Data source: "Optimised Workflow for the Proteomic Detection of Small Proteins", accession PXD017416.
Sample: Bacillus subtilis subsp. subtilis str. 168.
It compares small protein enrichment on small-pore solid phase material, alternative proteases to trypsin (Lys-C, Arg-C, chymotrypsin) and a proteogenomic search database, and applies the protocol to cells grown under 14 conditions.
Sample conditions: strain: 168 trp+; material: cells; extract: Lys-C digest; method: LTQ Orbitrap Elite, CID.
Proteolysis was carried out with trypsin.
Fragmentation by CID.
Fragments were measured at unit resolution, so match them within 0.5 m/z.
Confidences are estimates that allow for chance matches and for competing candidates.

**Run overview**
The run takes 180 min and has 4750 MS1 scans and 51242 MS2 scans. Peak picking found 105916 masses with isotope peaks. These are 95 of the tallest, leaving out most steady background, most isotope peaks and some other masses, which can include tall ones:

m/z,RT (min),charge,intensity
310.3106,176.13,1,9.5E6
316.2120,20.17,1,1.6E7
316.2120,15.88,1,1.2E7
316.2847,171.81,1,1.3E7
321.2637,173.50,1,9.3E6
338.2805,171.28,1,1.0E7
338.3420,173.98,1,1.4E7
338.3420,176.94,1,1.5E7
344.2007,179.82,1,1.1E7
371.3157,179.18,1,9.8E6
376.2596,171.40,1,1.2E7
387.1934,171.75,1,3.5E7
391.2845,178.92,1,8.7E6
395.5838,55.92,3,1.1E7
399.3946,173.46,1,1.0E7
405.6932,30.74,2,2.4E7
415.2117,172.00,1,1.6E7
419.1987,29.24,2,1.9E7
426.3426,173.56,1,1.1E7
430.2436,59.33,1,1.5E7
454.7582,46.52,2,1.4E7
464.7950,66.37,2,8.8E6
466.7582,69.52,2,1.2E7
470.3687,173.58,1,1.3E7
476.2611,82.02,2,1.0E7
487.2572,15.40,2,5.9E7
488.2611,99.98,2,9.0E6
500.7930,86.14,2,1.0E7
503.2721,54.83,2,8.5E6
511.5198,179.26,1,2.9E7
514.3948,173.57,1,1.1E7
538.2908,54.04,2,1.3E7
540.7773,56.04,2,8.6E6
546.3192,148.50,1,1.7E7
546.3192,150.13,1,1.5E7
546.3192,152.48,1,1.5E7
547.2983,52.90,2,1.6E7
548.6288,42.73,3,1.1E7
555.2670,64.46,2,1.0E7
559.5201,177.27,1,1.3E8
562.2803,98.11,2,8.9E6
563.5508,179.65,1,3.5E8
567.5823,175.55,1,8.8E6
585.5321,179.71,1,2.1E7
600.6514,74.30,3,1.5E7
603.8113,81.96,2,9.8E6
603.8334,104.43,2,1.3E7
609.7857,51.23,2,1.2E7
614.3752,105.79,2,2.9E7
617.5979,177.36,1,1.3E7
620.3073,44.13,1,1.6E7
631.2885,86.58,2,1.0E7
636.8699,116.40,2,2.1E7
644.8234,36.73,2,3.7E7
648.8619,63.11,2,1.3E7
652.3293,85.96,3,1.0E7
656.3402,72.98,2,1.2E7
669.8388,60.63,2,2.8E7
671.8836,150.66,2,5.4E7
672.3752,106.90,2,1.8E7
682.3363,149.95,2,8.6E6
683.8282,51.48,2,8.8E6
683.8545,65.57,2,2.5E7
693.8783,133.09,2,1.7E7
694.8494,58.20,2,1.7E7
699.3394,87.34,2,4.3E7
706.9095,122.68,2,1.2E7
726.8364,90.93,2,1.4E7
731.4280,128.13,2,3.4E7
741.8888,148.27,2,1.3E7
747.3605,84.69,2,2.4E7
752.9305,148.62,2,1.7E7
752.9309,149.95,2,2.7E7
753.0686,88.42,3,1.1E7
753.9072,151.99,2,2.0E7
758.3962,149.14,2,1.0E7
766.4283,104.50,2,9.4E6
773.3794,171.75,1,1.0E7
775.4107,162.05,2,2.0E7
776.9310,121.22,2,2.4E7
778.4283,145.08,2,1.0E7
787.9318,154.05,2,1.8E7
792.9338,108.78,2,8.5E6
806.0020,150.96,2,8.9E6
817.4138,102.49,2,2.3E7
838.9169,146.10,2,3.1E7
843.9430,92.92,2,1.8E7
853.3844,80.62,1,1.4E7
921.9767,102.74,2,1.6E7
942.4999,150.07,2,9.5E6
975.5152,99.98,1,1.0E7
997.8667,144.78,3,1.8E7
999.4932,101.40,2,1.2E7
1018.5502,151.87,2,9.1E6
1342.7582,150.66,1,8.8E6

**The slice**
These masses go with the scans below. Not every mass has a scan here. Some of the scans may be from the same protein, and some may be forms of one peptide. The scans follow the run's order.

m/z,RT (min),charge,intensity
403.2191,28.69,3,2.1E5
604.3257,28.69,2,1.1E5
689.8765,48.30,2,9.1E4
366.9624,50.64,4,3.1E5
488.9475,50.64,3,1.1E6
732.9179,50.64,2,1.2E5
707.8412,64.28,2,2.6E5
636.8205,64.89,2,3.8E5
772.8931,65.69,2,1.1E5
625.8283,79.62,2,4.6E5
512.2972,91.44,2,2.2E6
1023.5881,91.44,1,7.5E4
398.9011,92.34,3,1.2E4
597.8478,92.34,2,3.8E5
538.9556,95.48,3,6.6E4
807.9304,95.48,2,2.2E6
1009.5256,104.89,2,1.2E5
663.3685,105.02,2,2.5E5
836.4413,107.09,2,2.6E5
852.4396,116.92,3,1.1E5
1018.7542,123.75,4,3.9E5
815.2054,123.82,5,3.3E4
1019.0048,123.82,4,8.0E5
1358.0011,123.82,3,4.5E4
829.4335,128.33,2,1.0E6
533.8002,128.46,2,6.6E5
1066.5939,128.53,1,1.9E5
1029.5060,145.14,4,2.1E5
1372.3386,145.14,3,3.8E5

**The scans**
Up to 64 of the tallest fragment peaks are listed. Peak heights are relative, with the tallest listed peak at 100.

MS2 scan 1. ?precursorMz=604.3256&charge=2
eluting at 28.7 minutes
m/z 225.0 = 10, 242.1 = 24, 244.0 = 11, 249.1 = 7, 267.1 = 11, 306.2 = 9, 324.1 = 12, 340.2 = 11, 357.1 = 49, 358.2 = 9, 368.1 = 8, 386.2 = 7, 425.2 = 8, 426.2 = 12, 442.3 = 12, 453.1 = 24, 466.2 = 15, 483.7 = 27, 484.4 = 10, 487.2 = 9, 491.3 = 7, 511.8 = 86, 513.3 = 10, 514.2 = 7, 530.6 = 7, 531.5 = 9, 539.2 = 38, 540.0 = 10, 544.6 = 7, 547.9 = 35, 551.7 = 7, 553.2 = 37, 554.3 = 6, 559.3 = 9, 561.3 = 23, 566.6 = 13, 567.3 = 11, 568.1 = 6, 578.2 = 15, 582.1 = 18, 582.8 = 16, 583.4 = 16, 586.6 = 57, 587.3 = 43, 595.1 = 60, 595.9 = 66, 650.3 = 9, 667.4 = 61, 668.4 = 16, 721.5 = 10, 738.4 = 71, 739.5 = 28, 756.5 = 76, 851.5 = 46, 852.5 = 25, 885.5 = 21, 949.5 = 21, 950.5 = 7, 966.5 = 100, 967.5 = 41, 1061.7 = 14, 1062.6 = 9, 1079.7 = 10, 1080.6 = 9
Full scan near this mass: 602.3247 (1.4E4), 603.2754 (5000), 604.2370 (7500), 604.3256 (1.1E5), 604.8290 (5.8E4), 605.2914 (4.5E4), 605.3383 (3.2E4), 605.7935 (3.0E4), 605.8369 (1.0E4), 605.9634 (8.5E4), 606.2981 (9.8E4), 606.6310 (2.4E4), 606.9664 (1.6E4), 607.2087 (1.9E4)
Labelled peaks: y3 466.2; y4 553.2; y5 667.4; y6 738.4; y7 851.5; y7²⁺ 426.2; y8 966.5; y8²⁺ 483.7; y9²⁺ 547.9; b2 242.1; b3 357.1; b9 1061.7; y5-NH3 650.3; b2-NH3 225.0; b3-NH3 340.2; a4 442.3; a5 513.3; p-H2O²⁺ 595.1; b3+i 358.2; y4+i 554.3; y5+i 668.4; y6+i 739.5; y7+i 852.5; y8+i 967.5; b9+i 1062.6
Peptide call: LQDLANSYRK
Estimated probability: 0.99
From: Putative phosphoesterase YjcG (yjcG, O31629)

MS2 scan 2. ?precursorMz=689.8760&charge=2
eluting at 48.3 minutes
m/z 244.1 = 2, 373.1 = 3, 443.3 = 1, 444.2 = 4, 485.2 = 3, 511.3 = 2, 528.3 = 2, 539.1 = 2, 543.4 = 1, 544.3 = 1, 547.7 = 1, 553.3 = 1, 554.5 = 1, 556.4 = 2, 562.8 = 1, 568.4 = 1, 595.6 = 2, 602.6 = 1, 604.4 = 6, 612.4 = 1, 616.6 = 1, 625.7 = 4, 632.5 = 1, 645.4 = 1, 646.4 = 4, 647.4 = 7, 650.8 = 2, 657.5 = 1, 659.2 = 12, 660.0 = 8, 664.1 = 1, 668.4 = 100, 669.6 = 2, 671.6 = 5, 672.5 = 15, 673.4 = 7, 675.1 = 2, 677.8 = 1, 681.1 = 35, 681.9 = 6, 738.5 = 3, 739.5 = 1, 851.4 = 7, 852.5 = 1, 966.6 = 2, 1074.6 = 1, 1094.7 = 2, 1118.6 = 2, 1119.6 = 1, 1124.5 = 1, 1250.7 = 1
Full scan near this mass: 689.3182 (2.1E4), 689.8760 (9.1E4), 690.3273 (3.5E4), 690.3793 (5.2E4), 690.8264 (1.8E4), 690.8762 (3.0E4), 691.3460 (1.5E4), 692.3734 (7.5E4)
Labelled peaks: y6 738.5; y7 851.4; y8 966.6; y9 1094.7; y10²⁺ 604.4; b4-NH3 511.3; p-H2O²⁺ 681.1; y6+i 739.5; y7+i 852.5
Peptide call: K[Carbamyl]LQDLANSYRK
Estimated probability: 0.45
Not ruled out: [Carbamyl]-KLQDLANSYRK [0.25]
Too few site-determining ions to place the modification firmly.
From: Putative phosphoesterase YjcG (yjcG, O31629), if the peptide is right

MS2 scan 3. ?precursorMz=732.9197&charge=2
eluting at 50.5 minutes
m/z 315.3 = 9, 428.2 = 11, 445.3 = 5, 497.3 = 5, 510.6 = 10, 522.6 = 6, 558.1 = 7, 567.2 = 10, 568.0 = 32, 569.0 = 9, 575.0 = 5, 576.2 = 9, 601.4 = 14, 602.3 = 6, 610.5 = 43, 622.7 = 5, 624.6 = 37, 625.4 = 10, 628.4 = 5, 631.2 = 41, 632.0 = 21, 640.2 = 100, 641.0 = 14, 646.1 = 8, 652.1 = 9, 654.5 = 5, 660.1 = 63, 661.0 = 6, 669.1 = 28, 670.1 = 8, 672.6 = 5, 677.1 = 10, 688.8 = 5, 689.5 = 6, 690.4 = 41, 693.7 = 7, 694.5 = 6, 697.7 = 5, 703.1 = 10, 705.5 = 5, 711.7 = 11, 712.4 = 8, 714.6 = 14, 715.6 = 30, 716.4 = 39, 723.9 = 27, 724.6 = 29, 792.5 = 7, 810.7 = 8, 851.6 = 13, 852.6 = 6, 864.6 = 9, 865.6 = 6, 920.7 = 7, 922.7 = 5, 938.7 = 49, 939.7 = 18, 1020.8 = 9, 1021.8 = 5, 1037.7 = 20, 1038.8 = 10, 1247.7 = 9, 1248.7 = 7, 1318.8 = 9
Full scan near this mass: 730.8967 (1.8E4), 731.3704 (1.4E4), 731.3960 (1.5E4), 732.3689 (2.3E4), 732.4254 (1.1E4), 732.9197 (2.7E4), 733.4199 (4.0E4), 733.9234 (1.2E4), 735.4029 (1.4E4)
Labelled peaks: y4 445.3; y5 601.4; y6 714.6; y7 851.6; y8 938.7; y9 1037.7; y10²⁺ 576.2; y11²⁺ 640.2; b3 315.3; b4 428.2; b8 864.6; b10²⁺ 568.0; b11 1247.7; b11²⁺ 624.6; b12 1318.8; b12²⁺ 660.1; y8-H2O 920.7; p-H2O²⁺ 723.9; y5+i 602.3; y7+i 852.6; b8+i 865.6; y8+i 939.7; y9+i 1038.8; b11+i 1248.7
Peptide call: ADQLVSHLRNIAK
Estimated probability: 0.99
From: Putative phosphoesterase YjcG (yjcG, O31629)

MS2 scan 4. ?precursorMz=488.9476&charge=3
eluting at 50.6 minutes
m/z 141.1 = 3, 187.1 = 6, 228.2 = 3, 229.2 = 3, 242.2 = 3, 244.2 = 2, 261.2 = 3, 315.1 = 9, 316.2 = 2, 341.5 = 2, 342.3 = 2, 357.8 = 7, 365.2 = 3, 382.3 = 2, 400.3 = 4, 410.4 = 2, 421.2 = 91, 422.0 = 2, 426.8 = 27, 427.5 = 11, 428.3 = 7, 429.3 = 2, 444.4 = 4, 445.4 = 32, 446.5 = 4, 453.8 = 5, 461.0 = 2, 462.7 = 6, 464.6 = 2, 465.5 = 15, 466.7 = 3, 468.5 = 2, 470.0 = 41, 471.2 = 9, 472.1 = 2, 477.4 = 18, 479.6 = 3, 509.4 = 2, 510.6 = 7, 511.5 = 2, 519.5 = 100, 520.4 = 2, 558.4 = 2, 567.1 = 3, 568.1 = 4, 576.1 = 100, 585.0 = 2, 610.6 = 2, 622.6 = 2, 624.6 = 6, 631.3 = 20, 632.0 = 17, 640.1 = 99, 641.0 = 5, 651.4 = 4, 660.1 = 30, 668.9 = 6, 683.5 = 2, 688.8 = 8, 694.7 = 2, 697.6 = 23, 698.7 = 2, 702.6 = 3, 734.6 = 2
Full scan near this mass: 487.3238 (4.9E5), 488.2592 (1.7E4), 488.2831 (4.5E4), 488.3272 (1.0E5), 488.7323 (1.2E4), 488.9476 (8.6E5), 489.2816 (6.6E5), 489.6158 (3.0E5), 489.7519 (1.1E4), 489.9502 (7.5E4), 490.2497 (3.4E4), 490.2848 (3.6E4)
The same neutral mass as scan 3, at another charge and at about the same time. The peaks in common include that scan's b3, b11²⁺, b12²⁺, y4, y10²⁺ and y11²⁺.
Labelled peaks: y4 445.4; y6²⁺ 357.8; y7²⁺ 426.8; y8²⁺ 470.0; y9²⁺ 519.5; y10²⁺ 576.1; y11²⁺ 640.1; y12²⁺ 697.6; y12³⁺ 465.5; b2 187.1; b3 315.1; b11²⁺ 624.6; b12²⁺ 660.1; y11-H2O²⁺ or y11-NH3²⁺ 631.3; y4+i 446.5
Peptide call: ADQLVSHLRNIAK
Estimated probability: 0.99
From: Putative phosphoesterase YjcG (yjcG, O31629)

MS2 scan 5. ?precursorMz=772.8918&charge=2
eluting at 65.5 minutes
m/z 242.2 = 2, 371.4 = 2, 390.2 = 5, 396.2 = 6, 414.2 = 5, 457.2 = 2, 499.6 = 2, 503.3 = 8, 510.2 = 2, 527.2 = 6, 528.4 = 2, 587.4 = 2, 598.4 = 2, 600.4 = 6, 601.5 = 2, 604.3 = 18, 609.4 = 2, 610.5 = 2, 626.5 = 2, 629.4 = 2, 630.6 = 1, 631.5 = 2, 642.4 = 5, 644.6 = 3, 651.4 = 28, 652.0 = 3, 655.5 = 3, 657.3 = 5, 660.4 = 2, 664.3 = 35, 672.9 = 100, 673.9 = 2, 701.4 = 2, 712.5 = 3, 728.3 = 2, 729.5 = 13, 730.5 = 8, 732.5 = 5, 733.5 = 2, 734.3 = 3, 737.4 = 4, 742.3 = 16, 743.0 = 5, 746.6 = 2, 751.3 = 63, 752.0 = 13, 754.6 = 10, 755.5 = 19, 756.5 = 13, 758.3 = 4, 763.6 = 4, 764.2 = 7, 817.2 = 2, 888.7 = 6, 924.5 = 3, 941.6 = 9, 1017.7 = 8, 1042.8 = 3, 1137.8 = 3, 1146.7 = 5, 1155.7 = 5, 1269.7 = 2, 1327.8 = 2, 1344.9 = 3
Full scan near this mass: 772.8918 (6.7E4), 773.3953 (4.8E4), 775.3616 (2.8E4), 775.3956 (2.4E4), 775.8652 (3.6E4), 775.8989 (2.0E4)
Labelled peaks: y3 390.2; y4 503.3; y5 604.3; y7 888.7; y8 1017.7; y9 1146.7; y11 1344.9; y11²⁺ 672.9; y12²⁺ 737.4; b6 657.3; b8 941.6; b9 1042.8; b10 1155.7; b11 1269.7; y5-NH3 587.4; y11-H2O²⁺ 664.3; b5-H2O 510.2; b8-NH3 924.5; b10-H2O 1137.8; a6 629.4
Peptide call: AEPTEELK[Carbamyl]TLNEK
Estimated probability: 0.80
From: Putative phosphoesterase YjcG (yjcG, O31629), if the peptide is right

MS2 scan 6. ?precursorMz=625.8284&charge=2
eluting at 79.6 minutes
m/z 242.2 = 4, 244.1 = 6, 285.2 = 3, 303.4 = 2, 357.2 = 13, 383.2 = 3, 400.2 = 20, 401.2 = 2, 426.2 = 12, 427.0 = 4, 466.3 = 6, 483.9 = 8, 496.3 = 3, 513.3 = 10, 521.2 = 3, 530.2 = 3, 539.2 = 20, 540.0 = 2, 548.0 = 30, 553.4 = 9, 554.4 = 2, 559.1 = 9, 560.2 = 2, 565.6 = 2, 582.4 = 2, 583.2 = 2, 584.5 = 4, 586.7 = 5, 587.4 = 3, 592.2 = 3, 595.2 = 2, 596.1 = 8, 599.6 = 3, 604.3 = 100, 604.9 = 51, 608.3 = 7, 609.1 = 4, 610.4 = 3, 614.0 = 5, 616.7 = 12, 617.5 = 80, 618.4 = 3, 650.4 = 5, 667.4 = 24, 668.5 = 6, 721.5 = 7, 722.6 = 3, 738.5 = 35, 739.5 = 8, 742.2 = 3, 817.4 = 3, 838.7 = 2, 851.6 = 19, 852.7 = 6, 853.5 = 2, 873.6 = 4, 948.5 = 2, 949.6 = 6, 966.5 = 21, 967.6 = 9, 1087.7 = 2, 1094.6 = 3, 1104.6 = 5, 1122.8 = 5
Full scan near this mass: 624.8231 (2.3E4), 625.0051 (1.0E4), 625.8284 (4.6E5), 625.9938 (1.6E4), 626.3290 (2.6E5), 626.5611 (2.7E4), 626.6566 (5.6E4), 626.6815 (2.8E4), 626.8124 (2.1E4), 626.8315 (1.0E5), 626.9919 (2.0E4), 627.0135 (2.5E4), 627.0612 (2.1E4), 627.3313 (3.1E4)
Against scan 1, the neutral mass is about 43.01 Da heavier. Recurring here: that scan's y4, y5, y6, y7, y7²⁺, y8, y8²⁺ and y9²⁺. Shifted by that mass: that scan's b2 to 285.2, b3 to 400.2, b9 to 1104.6.
Labelled peaks: y2 303.4; y3 466.3; y4 553.4; y5 667.4; y6 738.5; y7 851.6; y7²⁺ 426.2; y8 966.5; y8²⁺ 483.9; y9 1094.6; y9²⁺ 548.0; b2 285.2; b3 400.2; b4 513.3; b5 584.5; b9 1104.6; y5-NH3 650.4; y6-NH3 721.5; y8-NH3 949.6; b3-NH3 383.2; b4-NH3 496.3; p-H2O²⁺ 616.7; b3+i 401.2; y4+i 554.4; y5+i 668.5; y6-NH3+i 722.6; y6+i 739.5; y7+i 852.7; y8+i 967.6
Peptide call: [Carbamyl]-LQDLANSYRK
Estimated probability: 0.90
From: Putative phosphoesterase YjcG (yjcG, O31629)

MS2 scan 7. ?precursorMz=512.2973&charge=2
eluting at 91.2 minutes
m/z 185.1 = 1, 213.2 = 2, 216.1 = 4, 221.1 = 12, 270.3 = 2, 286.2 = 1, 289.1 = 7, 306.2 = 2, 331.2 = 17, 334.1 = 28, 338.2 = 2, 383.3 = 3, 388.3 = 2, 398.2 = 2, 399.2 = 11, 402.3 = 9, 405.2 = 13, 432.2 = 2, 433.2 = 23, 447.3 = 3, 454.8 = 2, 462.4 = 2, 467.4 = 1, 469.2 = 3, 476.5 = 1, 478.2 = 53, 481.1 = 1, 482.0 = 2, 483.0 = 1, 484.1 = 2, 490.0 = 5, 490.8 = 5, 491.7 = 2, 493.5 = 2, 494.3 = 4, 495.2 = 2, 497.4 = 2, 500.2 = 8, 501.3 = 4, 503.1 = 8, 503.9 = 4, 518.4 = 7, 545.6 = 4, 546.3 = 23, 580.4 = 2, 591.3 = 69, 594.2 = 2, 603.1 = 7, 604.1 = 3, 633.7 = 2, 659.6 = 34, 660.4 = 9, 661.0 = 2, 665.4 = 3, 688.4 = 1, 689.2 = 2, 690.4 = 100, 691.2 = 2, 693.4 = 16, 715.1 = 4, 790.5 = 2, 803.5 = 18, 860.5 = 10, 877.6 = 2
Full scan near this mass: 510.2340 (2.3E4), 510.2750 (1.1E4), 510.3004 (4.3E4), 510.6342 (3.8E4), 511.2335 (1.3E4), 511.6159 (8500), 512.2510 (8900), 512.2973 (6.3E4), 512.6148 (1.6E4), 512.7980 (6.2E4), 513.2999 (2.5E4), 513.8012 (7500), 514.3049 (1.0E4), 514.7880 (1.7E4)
Labelled peaks: y3 331.2; y4 478.2; y5 591.3; y6 690.4; y7 803.5; y7²⁺ 402.3; y8 860.5; b2 221.1; b3 334.1; b4 433.2; b5 546.3; b6 693.4; y2-H2O 216.1; a4 405.2; a6 665.4; p-H2O²⁺ 503.1
Peptide call: YGIVLFPSK
Estimated probability: 0.99
From: Putative phosphoesterase YjcG (yjcG, O31629)

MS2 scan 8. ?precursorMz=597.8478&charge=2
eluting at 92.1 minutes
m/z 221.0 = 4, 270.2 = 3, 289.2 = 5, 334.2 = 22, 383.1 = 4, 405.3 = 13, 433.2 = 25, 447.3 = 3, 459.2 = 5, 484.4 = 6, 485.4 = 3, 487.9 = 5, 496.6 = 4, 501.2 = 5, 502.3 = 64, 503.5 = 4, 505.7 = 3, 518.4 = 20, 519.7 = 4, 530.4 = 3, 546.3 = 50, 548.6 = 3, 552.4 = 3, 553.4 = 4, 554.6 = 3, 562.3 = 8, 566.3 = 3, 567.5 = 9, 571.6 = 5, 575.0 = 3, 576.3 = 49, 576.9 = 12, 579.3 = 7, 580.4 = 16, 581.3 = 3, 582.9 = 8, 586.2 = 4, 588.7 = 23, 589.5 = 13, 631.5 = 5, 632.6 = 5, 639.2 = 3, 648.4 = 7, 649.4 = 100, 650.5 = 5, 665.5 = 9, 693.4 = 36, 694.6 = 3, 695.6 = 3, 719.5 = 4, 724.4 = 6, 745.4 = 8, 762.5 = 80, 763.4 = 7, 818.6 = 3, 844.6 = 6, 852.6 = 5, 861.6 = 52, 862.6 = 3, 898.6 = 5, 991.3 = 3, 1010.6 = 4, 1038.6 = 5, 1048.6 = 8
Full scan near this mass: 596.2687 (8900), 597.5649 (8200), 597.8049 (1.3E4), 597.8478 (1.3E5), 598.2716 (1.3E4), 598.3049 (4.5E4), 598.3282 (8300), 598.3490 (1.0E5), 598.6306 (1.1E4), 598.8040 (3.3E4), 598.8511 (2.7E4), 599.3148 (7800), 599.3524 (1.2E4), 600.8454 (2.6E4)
Against scan 7, the neutral mass is about 171.10 Da heavier. The peaks in common include scan 7's b2, b3, b4, b5 and b6. Shifted by that mass: that scan's y3 to 502.3 (y4 here), y4 to 649.4 (y5 here), y5 to 762.5 (y6 here), y6 to 861.6 (y7 here).
Labelled peaks: y3 405.3; y4 502.3; y5 649.4; y6 762.5; y7 861.6; b2 221.0; b3 334.2; b4 433.2; b5 546.3; b6 693.4; b9 1048.6; y6-NH3 745.4; a5 518.4; p-H2O²⁺ 588.7; y5+i 650.5; b6+i 694.6; y6+i 763.4; y7+i 862.6
Peptide call: YGIVLFPSK[Carbamyl]K
Estimated probability: 0.90
From: Putative phosphoesterase YjcG (yjcG, O31629)

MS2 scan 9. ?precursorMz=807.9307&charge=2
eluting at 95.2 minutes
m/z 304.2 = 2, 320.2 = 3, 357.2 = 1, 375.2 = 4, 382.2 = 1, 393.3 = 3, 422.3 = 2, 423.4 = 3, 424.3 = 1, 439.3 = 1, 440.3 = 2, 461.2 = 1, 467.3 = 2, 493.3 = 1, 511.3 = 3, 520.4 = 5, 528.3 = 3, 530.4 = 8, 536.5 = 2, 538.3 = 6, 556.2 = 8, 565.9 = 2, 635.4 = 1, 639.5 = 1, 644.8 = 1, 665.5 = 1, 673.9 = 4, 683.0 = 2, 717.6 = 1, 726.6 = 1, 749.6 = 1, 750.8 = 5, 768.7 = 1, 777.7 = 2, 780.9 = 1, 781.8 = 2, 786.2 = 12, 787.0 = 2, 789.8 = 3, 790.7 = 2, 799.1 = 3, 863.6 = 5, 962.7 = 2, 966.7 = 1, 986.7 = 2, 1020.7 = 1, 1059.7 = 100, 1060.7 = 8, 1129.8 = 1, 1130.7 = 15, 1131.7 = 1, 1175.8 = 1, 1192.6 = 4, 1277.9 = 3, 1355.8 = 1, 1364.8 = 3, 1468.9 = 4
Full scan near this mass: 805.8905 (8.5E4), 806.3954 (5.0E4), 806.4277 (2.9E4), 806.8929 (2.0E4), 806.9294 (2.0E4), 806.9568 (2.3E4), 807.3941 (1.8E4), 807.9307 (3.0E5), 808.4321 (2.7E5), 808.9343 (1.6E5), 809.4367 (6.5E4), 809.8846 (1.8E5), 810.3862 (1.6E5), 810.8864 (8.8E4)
Labelled peaks: y3 423.4; y4 536.5; y7 863.6; y8 962.7; y9 1059.7; y9²⁺ 530.4; y10 1130.7; y10²⁺ 565.9; y11 1277.9; y12 1364.8; y12²⁺ 683.0; b5 556.2; b11 1192.6; b13 1468.9; y12-H2O²⁺ 673.9; b3-H2O 320.2; b5-H2O 538.3; a5 528.3; p-H2O²⁺ 799.1; y9+i 1060.7; y10+i 1131.7
Peptide call: YSSFAPVNNVIYIK
Estimated probability: 0.99
From: Putative phosphoesterase YjcG (yjcG, O31629)

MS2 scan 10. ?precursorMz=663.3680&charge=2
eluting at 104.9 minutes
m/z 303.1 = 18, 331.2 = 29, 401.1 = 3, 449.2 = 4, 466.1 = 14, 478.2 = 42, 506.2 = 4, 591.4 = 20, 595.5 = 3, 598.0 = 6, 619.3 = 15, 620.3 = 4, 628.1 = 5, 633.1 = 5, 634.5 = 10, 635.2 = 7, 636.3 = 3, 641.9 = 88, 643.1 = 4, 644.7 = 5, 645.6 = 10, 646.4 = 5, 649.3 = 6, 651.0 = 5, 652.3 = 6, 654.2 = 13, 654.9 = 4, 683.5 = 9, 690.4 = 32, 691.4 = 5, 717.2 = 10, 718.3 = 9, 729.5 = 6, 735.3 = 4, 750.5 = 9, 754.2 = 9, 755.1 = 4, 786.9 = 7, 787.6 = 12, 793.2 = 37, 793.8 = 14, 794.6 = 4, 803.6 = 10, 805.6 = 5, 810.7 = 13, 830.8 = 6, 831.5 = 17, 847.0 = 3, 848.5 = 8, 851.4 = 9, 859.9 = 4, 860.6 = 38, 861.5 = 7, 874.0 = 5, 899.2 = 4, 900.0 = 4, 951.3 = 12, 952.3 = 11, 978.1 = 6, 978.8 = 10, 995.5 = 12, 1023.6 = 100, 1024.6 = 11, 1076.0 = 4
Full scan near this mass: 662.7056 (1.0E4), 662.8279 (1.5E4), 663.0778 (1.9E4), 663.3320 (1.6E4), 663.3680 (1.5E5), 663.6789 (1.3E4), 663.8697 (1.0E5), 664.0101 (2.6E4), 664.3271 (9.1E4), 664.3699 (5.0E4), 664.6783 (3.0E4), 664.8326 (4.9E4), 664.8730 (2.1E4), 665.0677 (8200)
Relative to scan 7, the neutral mass is about 302.14 Da heavier. Shared peaks include scan 7's y3, y4, y5, y6, y7 and y8. Shifted by that mass: scan 7's b4 to 735.3 (b6 here), b5 to 848.5 (b7 here), b6 to 995.5 (b8 here).
Labelled peaks: y3 331.2; y4 478.2; y5 591.4; y6 690.4; y7 803.6; y8 860.6; y9 1023.6; y10²⁺ 598.0; b2 303.1; b3 466.1; b6 735.3; b7 848.5; b8 995.5; b3-NH3 449.2; b4-NH3 506.2; b5-NH3 619.3; b6-H2O 717.2; b7-NH3 831.5; p-H2O²⁺ 654.2; b5-NH3+i 620.3; y6+i 691.4; y8+i 861.5; y9+i 1024.6
Peptide call: MK[Carbamyl]YGIVLFPSK
Estimated probability: 0.85
From: Putative phosphoesterase YjcG (yjcG, O31629)

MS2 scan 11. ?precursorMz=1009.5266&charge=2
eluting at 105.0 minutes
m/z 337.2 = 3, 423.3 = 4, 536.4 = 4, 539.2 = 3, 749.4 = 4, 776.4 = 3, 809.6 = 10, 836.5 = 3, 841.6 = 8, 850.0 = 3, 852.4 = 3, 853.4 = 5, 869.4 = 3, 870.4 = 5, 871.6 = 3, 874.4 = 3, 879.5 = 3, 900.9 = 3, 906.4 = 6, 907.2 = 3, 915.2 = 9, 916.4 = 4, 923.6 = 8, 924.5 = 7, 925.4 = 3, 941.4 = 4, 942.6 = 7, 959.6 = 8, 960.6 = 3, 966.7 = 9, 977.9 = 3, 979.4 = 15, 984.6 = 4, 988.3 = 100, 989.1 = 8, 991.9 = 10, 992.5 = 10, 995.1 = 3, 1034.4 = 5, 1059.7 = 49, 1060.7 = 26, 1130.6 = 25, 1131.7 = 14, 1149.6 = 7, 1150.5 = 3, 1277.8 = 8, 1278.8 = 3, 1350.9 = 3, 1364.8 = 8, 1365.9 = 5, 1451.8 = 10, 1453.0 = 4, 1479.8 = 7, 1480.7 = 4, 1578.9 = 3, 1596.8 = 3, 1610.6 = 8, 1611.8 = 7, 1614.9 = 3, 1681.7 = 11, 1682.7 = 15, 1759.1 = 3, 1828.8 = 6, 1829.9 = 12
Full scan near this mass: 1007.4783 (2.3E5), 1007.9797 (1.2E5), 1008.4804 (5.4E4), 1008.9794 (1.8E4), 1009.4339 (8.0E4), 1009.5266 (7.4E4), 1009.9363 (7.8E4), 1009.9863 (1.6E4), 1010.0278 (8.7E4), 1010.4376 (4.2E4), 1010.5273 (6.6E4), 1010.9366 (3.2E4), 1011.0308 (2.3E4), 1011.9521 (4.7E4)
Against scan 9, this peptide measures about 403.19 Da heavier. Recurring here: that scan's y3, y4, y9, y10, y11 and y12. Shifted by that mass: that scan's b5 to 959.6 (b8 here).
Labelled peaks: y3 423.3; y4 536.4; y6 749.4; y9 1059.7; y10 1130.6; y11 1277.8; y12 1364.8; y13 1451.8; y14 1614.9; b8 959.6; y14-H2O 1596.8; b7-H2O 870.4; b8-H2O 941.4; b8-NH3 942.6; b14-NH3 1578.9; a4 539.2; b8+i 960.6; y9+i 1060.7; y10+i 1131.7; y11+i 1278.8; y12+i 1365.9; y13+i 1453.0
Peptide call: [Carbamyl]-MTKYSSFAPVNNVIYIK
Estimated probability: 0.75
Not ruled out: MTK[Carbamyl]YSSFAPVNNVIYIK [0.10]
Too few site-determining ions to place the modification firmly.
From: Putative phosphoesterase YjcG (yjcG, O31629)

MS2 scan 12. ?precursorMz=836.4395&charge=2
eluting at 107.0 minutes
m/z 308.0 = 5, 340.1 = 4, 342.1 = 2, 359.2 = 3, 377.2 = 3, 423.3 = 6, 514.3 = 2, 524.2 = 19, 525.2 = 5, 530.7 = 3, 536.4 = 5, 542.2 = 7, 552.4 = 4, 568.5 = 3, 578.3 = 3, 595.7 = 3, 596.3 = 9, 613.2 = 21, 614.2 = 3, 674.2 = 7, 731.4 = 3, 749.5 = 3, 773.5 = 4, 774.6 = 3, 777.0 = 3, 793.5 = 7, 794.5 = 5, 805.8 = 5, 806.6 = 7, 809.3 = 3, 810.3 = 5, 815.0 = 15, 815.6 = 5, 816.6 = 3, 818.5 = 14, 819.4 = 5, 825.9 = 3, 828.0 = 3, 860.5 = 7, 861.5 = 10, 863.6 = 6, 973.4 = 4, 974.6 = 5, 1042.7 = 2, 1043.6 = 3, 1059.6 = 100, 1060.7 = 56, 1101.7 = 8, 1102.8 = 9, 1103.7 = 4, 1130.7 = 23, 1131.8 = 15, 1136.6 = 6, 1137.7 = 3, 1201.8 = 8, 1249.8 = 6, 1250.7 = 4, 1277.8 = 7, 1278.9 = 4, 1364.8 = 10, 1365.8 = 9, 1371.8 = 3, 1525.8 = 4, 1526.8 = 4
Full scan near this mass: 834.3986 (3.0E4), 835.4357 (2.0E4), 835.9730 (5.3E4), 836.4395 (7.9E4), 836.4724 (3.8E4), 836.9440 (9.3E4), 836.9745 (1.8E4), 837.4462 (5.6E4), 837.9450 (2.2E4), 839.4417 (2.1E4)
Compared with scan 9, the neutral mass is about 57.02 Da heavier. Shared peaks include scan 9's y3, y4, y7, y9, y10, y11 and y12. Moved by the same mass: that scan's b5 to 613.2, b11 to 1249.8, b13 to 1525.8.
Labelled peaks: y3 423.3; y4 536.4; y6 749.5; y7 863.6; y9 1059.6; y10 1130.7; y11 1277.8; y12 1364.8; b2 308.0; b4 542.2; b5 613.2; b10 1136.6; b11 1249.8; b13 1525.8; y9-NH3 1042.7; b3-H2O 377.2; b4-H2O 524.2; b5-NH3 596.3; a4 514.3; b5+i 614.2; y9+i 1060.7; y10+i 1131.8; b10+i 1137.7; b11+i 1250.7; y11+i 1278.9; y12+i 1365.8; b13+i 1526.8
Peptide call: [Carbamidomethyl]-YSSFAPVNNVIYIK
Estimated probability: 0.70
From: Putative phosphoesterase YjcG (yjcG, O31629), if the peptide is right

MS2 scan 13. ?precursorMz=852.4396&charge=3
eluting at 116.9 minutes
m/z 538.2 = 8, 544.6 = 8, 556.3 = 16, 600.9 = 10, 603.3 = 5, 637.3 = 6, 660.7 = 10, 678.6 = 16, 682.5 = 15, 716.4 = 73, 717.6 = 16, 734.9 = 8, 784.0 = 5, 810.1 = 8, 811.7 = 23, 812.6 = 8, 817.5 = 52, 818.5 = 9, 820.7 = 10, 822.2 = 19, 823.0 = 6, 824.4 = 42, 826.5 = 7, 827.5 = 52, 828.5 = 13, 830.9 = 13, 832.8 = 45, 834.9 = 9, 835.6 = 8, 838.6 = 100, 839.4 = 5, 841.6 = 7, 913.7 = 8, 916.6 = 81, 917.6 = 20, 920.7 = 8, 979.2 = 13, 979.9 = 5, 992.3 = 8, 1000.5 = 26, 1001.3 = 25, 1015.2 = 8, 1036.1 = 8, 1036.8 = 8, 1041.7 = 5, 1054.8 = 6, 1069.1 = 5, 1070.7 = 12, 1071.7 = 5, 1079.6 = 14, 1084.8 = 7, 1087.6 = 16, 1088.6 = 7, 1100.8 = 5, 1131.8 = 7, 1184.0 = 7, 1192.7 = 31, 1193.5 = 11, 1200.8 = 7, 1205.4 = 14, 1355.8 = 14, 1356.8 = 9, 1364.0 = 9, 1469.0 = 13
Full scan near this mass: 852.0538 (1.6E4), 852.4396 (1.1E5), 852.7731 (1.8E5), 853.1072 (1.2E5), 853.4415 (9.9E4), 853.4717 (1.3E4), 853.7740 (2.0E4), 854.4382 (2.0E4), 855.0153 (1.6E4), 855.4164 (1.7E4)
Labelled peaks: y6 716.4; y8 916.6; y9 1087.6; y9²⁺ 544.6; y10 1200.8; y10²⁺ 600.9; y11 1364.0; y11²⁺ 682.5; y17²⁺ 1000.5; y18²⁺ 1036.1; b5 556.3; b10 1079.6; b11 1192.7; b12 1355.8; b12²⁺ 678.6; b13 1469.0; b13²⁺ 734.9; b14²⁺ 820.7; b16²⁺ 920.7; b21²⁺ 1205.4; y7-H2O 827.5; y9-NH3 1070.7; y19-H2O²⁺ 1100.8; b14-H2O²⁺ 811.7; y6+i 717.6; y8+i 917.6; y9-NH3+i 1071.7; y9+i 1088.6; b11+i 1193.5; b12+i 1356.8
Peptide call: YSSFAPVNNVIYIK[Carbamyl]AEPTEELK
Estimated probability: 0.40
From: Putative phosphoesterase YjcG (yjcG, O31629), if the peptide is right

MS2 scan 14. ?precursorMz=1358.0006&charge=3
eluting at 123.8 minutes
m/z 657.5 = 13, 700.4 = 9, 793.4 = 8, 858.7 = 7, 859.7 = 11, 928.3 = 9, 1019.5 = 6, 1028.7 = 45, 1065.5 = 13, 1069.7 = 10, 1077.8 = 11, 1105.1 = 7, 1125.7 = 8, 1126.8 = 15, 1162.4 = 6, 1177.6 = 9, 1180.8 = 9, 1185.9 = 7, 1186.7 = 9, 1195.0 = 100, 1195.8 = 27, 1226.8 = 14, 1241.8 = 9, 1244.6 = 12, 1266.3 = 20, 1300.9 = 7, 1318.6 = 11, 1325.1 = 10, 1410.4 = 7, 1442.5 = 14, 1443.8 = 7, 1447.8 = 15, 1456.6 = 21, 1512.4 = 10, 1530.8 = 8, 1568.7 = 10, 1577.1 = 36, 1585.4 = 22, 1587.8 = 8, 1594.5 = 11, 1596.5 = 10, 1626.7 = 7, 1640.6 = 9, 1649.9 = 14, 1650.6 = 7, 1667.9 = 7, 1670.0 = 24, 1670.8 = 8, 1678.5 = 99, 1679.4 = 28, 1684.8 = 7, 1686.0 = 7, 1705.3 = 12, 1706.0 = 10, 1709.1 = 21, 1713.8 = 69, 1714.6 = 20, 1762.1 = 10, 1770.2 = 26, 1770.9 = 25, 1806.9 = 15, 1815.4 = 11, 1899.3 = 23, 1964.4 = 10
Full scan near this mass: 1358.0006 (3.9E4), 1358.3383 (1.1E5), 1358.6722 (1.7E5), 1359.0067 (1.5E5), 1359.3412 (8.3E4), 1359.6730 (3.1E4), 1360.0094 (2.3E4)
Labelled peaks: y6 657.5; y10 1125.7; y13 1442.5; y15 1670.0; y20²⁺ 1077.8; y22²⁺ 1195.0; y23²⁺ 1244.6; y26²⁺ 1456.6; y31²⁺ 1713.8; y32²⁺ 1770.2; b15 1684.8; b7-H2O 700.4; b14-NH3 1568.7; b15-NH3 1667.9; y15+i 1670.8; b15+i 1686.0
Peptide call: LYTGVLAGEQEYNFVPHVTVGQNLSDDEHSDVLGQLK
Estimated probability: 0.90
From: Putative phosphoesterase YjcG (yjcG, O31629)

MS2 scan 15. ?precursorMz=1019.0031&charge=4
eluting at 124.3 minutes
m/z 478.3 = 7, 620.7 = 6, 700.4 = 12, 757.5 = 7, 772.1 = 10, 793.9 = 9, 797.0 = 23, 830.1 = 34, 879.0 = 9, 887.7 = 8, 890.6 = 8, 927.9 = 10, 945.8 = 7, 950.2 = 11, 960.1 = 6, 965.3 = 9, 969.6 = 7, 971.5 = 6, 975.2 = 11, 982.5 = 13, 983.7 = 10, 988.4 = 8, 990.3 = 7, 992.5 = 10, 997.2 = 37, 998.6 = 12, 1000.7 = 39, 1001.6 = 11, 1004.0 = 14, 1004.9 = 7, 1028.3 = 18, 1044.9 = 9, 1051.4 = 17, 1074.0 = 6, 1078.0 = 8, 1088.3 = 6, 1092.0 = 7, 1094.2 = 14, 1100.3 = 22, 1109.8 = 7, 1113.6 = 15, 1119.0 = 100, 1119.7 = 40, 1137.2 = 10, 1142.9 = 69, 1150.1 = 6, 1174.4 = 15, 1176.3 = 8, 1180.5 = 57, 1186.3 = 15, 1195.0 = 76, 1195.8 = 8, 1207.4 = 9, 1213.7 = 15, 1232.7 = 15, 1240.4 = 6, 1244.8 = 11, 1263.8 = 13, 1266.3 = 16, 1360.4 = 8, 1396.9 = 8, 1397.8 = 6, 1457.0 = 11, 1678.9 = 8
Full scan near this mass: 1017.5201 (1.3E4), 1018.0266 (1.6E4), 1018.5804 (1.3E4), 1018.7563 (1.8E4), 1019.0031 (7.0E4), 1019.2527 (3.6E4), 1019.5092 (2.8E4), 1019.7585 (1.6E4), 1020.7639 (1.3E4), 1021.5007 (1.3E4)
Labelled peaks: y11 1240.4; y11²⁺ 620.7; y17²⁺ 927.9; y19²⁺ 1028.3; y20²⁺ 1078.0; y22²⁺ 1195.0; y22³⁺ 797.0; y23³⁺ 830.1; y24³⁺ 879.0; y30³⁺ 1119.0; y31³⁺ 1142.9; y32³⁺ 1180.5; b17²⁺ 960.1; b20²⁺ 1109.8; b7-H2O 700.4; b8-H2O 757.5; b18-H2O²⁺ 1000.7
Peptide call: LYTGVLAGEQEYNFVPHVTVGQNLSDDEHSDVLGQLK with an M+1 precursor
Estimated probability: 0.25
Not ruled out: LYTGVLAGEQEYNFVPHVTVGQN[Deamidated]LSDDEHSDVLGQLK [0.25]; LYTGVLAGEQEYN[Deamidated]FVPHVTVGQNLSDDEHSDVLGQLK [0.10]; LYTGVLAGEQEYNFVPHVTVGQ[Deamidated]NLSDDEHSDVLGQLK [0.05]
From: Putative phosphoesterase YjcG (yjcG, O31629), if the peptide is right

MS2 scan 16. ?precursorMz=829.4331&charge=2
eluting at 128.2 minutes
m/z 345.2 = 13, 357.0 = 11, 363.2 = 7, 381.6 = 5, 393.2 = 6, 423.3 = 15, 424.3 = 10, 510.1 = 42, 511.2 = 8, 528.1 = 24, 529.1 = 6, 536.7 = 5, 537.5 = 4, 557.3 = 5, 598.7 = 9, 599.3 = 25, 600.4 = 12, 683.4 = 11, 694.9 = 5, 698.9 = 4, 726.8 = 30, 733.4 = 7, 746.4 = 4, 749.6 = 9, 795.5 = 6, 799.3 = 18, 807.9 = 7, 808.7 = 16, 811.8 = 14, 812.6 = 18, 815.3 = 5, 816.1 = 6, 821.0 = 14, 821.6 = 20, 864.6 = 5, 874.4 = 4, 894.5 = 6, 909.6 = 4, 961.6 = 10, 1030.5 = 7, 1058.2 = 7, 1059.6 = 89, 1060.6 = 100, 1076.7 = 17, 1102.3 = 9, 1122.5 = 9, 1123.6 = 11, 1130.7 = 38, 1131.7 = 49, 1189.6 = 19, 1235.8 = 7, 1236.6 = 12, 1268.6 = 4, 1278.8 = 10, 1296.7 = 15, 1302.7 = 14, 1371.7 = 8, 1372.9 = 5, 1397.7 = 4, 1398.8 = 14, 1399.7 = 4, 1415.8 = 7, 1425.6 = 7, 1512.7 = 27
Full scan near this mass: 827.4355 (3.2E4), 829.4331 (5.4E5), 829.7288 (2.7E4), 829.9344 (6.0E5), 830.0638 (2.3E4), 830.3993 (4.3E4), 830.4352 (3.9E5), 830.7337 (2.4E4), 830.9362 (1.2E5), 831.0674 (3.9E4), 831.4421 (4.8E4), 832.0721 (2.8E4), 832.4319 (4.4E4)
Against scan 9, the neutral mass is about 43.00 Da heavier. Recurring here: scan 9's y3, y9 and y10. Shifted by that mass: scan 9's b5 to 599.3, b11 to 1235.8.
Labelled peaks: y3 423.3; y6 749.6; y9 1059.6; y10 1130.7; y13²⁺ 726.8; b4 528.1; b5 599.3; b7 795.5; b8 909.6; b10 1122.5; b11 1235.8; b12 1398.8; b3-H2O 363.2; b4-H2O 510.1; b4-H2O+i 511.2; b4+i 529.1; b5+i 600.4; b12+i 1399.7
Peptide call: [Carbamyl]-YSSFAPVNNVIYIK
Estimated probability: 0.90
From: Putative phosphoesterase YjcG (yjcG, O31629)

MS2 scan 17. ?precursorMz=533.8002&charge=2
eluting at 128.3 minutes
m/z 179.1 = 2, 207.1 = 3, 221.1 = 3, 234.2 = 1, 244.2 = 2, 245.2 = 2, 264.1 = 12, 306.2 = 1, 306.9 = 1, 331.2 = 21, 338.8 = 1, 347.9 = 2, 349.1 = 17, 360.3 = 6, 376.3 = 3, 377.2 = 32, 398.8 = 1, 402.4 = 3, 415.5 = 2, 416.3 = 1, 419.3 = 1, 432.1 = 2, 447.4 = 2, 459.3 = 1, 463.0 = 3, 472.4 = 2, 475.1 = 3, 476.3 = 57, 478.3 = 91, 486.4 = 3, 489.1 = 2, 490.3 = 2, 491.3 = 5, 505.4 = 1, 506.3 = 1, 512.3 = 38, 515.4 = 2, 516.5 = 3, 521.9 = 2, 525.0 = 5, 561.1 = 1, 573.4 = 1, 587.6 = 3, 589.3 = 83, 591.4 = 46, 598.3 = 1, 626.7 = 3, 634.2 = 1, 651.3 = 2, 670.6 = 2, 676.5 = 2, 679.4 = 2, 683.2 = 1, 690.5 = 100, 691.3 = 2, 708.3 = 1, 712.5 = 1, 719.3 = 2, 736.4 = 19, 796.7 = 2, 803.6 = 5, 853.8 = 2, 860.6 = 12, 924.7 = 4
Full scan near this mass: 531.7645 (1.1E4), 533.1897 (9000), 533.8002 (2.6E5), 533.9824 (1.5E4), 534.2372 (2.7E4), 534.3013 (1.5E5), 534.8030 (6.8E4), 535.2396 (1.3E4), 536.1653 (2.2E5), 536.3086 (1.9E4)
Against scan 7, this peptide measures about 43.01 Da heavier. Recurring here: that scan's y3, y4, y5, y6, y7, y7²⁺ and y8. Shifted by that mass: that scan's b2 to 264.1, b3 to 377.2, b4 to 476.3, b5 to 589.3, b6 to 736.4.
Labelled peaks: y3 331.2; y4 478.3; y5 591.4; y6 690.5; y7 803.6; y7²⁺ 402.4; y8 860.6; b1 207.1; b2 264.1; b3 377.2; b4 476.3; b5 589.3; b6 736.4; a3 349.1; p-H2O²⁺ 525.0
Peptide call: [Carbamyl]-YGIVLFPSK
Estimated probability: 0.85
From: Putative phosphoesterase YjcG (yjcG, O31629)

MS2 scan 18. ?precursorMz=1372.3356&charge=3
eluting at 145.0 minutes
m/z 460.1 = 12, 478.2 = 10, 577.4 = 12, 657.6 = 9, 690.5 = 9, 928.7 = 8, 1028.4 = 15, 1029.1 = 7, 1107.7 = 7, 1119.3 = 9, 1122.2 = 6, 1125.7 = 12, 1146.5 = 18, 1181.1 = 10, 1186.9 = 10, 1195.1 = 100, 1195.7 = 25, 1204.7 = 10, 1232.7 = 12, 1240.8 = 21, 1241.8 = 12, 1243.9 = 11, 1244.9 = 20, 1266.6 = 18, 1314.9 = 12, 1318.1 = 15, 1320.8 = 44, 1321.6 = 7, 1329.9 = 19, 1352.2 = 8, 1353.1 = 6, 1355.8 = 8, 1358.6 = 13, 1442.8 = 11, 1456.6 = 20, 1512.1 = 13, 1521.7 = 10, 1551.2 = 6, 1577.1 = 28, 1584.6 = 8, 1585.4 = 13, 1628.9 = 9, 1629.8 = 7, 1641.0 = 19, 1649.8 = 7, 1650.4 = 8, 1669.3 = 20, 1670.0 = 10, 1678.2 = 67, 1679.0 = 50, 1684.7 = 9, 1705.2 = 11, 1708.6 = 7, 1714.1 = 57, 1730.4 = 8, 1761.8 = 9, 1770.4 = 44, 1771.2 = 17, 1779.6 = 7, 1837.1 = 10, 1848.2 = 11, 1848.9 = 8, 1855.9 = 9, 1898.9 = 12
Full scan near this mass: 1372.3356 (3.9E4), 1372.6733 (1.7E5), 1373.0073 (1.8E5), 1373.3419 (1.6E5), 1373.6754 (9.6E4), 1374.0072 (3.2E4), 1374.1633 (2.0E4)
Compared with scan 14, this peptide measures about 43.01 Da heavier. Recurring here: scan 14's y6, y10, y13, y22²⁺ and y26²⁺.
Labelled peaks: y6 657.6; y10 1125.7; y11 1240.8; y12 1355.8; y13 1442.8; y19²⁺ 1028.4; y21²⁺ 1146.5; y22²⁺ 1195.1; y26²⁺ 1456.6; y28²⁺ 1584.6; y29²⁺ 1649.8; y30²⁺ 1678.2; y34²⁺ 1848.2; y35²⁺ 1898.9; b4 478.2; b5 577.4; b6 690.5; b11 1204.7; b32²⁺ 1779.6; b32³⁺ 1186.9; y10-H2O 1107.7; b20-H2O²⁺ 1122.2; b28-H2O²⁺ 1551.2; b29²⁺ or b14 1628.9; y32²⁺ or b32-H2O²⁺ 1770.4; y11+i 1241.8
Peptide call: [Carbamyl]-LYTGVLAGEQEYNFVPHVTVGQNLSDDEHSDVLGQLK
Estimated probability: 0.85
From: Putative phosphoesterase YjcG (yjcG, O31629)

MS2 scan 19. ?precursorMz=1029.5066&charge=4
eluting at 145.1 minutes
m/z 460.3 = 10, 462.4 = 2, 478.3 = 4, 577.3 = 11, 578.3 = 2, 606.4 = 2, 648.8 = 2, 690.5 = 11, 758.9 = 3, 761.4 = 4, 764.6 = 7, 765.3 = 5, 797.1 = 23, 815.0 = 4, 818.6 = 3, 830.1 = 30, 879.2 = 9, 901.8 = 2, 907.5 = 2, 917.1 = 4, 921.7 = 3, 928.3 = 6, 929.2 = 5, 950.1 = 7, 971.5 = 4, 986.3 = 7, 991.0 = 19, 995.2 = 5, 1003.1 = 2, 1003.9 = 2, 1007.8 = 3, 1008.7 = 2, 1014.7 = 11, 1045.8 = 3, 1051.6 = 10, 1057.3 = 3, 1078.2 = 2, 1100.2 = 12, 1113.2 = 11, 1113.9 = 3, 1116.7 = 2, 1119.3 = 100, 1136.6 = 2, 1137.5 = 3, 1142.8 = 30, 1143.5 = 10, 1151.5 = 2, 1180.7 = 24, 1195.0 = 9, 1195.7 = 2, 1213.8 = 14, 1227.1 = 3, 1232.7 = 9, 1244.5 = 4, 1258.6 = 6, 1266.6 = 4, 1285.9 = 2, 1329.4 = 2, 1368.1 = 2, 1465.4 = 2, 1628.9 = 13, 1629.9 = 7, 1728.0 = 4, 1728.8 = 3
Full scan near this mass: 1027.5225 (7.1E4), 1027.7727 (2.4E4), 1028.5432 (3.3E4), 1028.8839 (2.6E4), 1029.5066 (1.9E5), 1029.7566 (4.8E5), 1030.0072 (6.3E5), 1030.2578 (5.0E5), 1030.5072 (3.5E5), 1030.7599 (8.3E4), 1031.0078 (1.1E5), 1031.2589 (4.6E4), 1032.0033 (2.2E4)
Labelled peaks: y17²⁺ 928.3; y21³⁺ 764.6; y22²⁺ 1195.0; y22³⁺ 797.1; y23²⁺ 1244.5; y23³⁺ 830.1; y24³⁺ 879.2; y25³⁺ 917.1; y26³⁺ 971.5; y29³⁺ 1100.2; y30³⁺ 1119.3; y31³⁺ 1142.8; y34³⁺ 1232.7; b4 478.3; b5 577.3; b6 690.5; b7 761.4; b8 818.6; b15 1728.0; b4-H2O 460.3; y32³⁺ or b32-H2O³⁺ 1180.7; b14 or b29²⁺ 1628.9; b5+i 578.3
Peptide call: [Carbamyl]-LYTGVLAGEQEYNFVPHVTVGQNLSDDEHSDVLGQLK
Estimated probability: 0.40
From: Putative phosphoesterase YjcG (yjcG, O31629), if the peptide is right

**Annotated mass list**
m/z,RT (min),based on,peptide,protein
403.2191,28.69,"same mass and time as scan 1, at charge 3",LQDLANSYRK,yjcG
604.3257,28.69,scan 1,LQDLANSYRK,yjcG
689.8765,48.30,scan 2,K[Carbamyl]LQDLANSYRK (only a guess),"yjcG, if the peptide is right"
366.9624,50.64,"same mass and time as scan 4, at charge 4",ADQLVSHLRNIAK,yjcG
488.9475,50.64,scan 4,ADQLVSHLRNIAK,yjcG
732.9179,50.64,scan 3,ADQLVSHLRNIAK,yjcG
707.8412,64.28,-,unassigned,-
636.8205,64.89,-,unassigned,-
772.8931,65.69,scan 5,AEPTEELK[Carbamyl]TLNEK (uncertain),"yjcG, if the peptide is right"
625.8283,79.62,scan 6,[Carbamyl]-LQDLANSYRK,yjcG
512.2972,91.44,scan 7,YGIVLFPSK,yjcG
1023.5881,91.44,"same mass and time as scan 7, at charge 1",YGIVLFPSK,yjcG
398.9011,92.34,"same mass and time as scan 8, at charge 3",YGIVLFPSK[Carbamyl]K,yjcG
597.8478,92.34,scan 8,YGIVLFPSK[Carbamyl]K,yjcG
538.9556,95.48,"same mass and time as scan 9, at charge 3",YSSFAPVNNVIYIK,yjcG
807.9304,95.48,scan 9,YSSFAPVNNVIYIK,yjcG
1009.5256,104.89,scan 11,[Carbamyl]-MTKYSSFAPVNNVIYIK (site uncertain),yjcG
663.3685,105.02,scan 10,MK[Carbamyl]YGIVLFPSK,yjcG
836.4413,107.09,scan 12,[Carbamidomethyl]-YSSFAPVNNVIYIK (uncertain),"yjcG, if the peptide is right"
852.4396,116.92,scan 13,YSSFAPVNNVIYIK[Carbamyl]AEPTEELK (only a guess),"yjcG, if the peptide is right"
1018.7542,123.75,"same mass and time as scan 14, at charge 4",LYTGVLAGEQEYNFVPHVTVGQNLSDDEHSDVLGQLK,yjcG
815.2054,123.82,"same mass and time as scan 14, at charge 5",LYTGVLAGEQEYNFVPHVTVGQNLSDDEHSDVLGQLK,yjcG
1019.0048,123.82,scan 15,LYTGVLAGEQEYNFVPHVTVGQNLSDDEHSDVLGQLK with an M+1 precursor (only a guess),"yjcG, if the peptide is right"
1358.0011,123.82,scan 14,LYTGVLAGEQEYNFVPHVTVGQNLSDDEHSDVLGQLK,yjcG
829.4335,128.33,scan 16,[Carbamyl]-YSSFAPVNNVIYIK,yjcG
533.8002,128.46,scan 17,[Carbamyl]-YGIVLFPSK,yjcG
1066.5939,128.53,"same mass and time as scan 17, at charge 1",[Carbamyl]-YGIVLFPSK,yjcG
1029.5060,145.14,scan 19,[Carbamyl]-LYTGVLAGEQEYNFVPHVTVGQNLSDDEHSDVLGQLK (only a guess),"yjcG, if the peptide is right"
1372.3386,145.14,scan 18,[Carbamyl]-LYTGVLAGEQEYNFVPHVTVGQNLSDDEHSDVLGQLK,yjcG

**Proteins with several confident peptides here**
- Scans 1, 3, 4, 6, 7, 8, 9, 10, 11, 14, 16, 17 and 18: 8 peptides of Putative phosphoesterase YjcG (yjcG, O31629). These scans cover residues 1-22, 48-60, 69-85 and 99-135 of its 171 residues. Scans 2, 5, 12, 13, 15 and 19 may belong here too.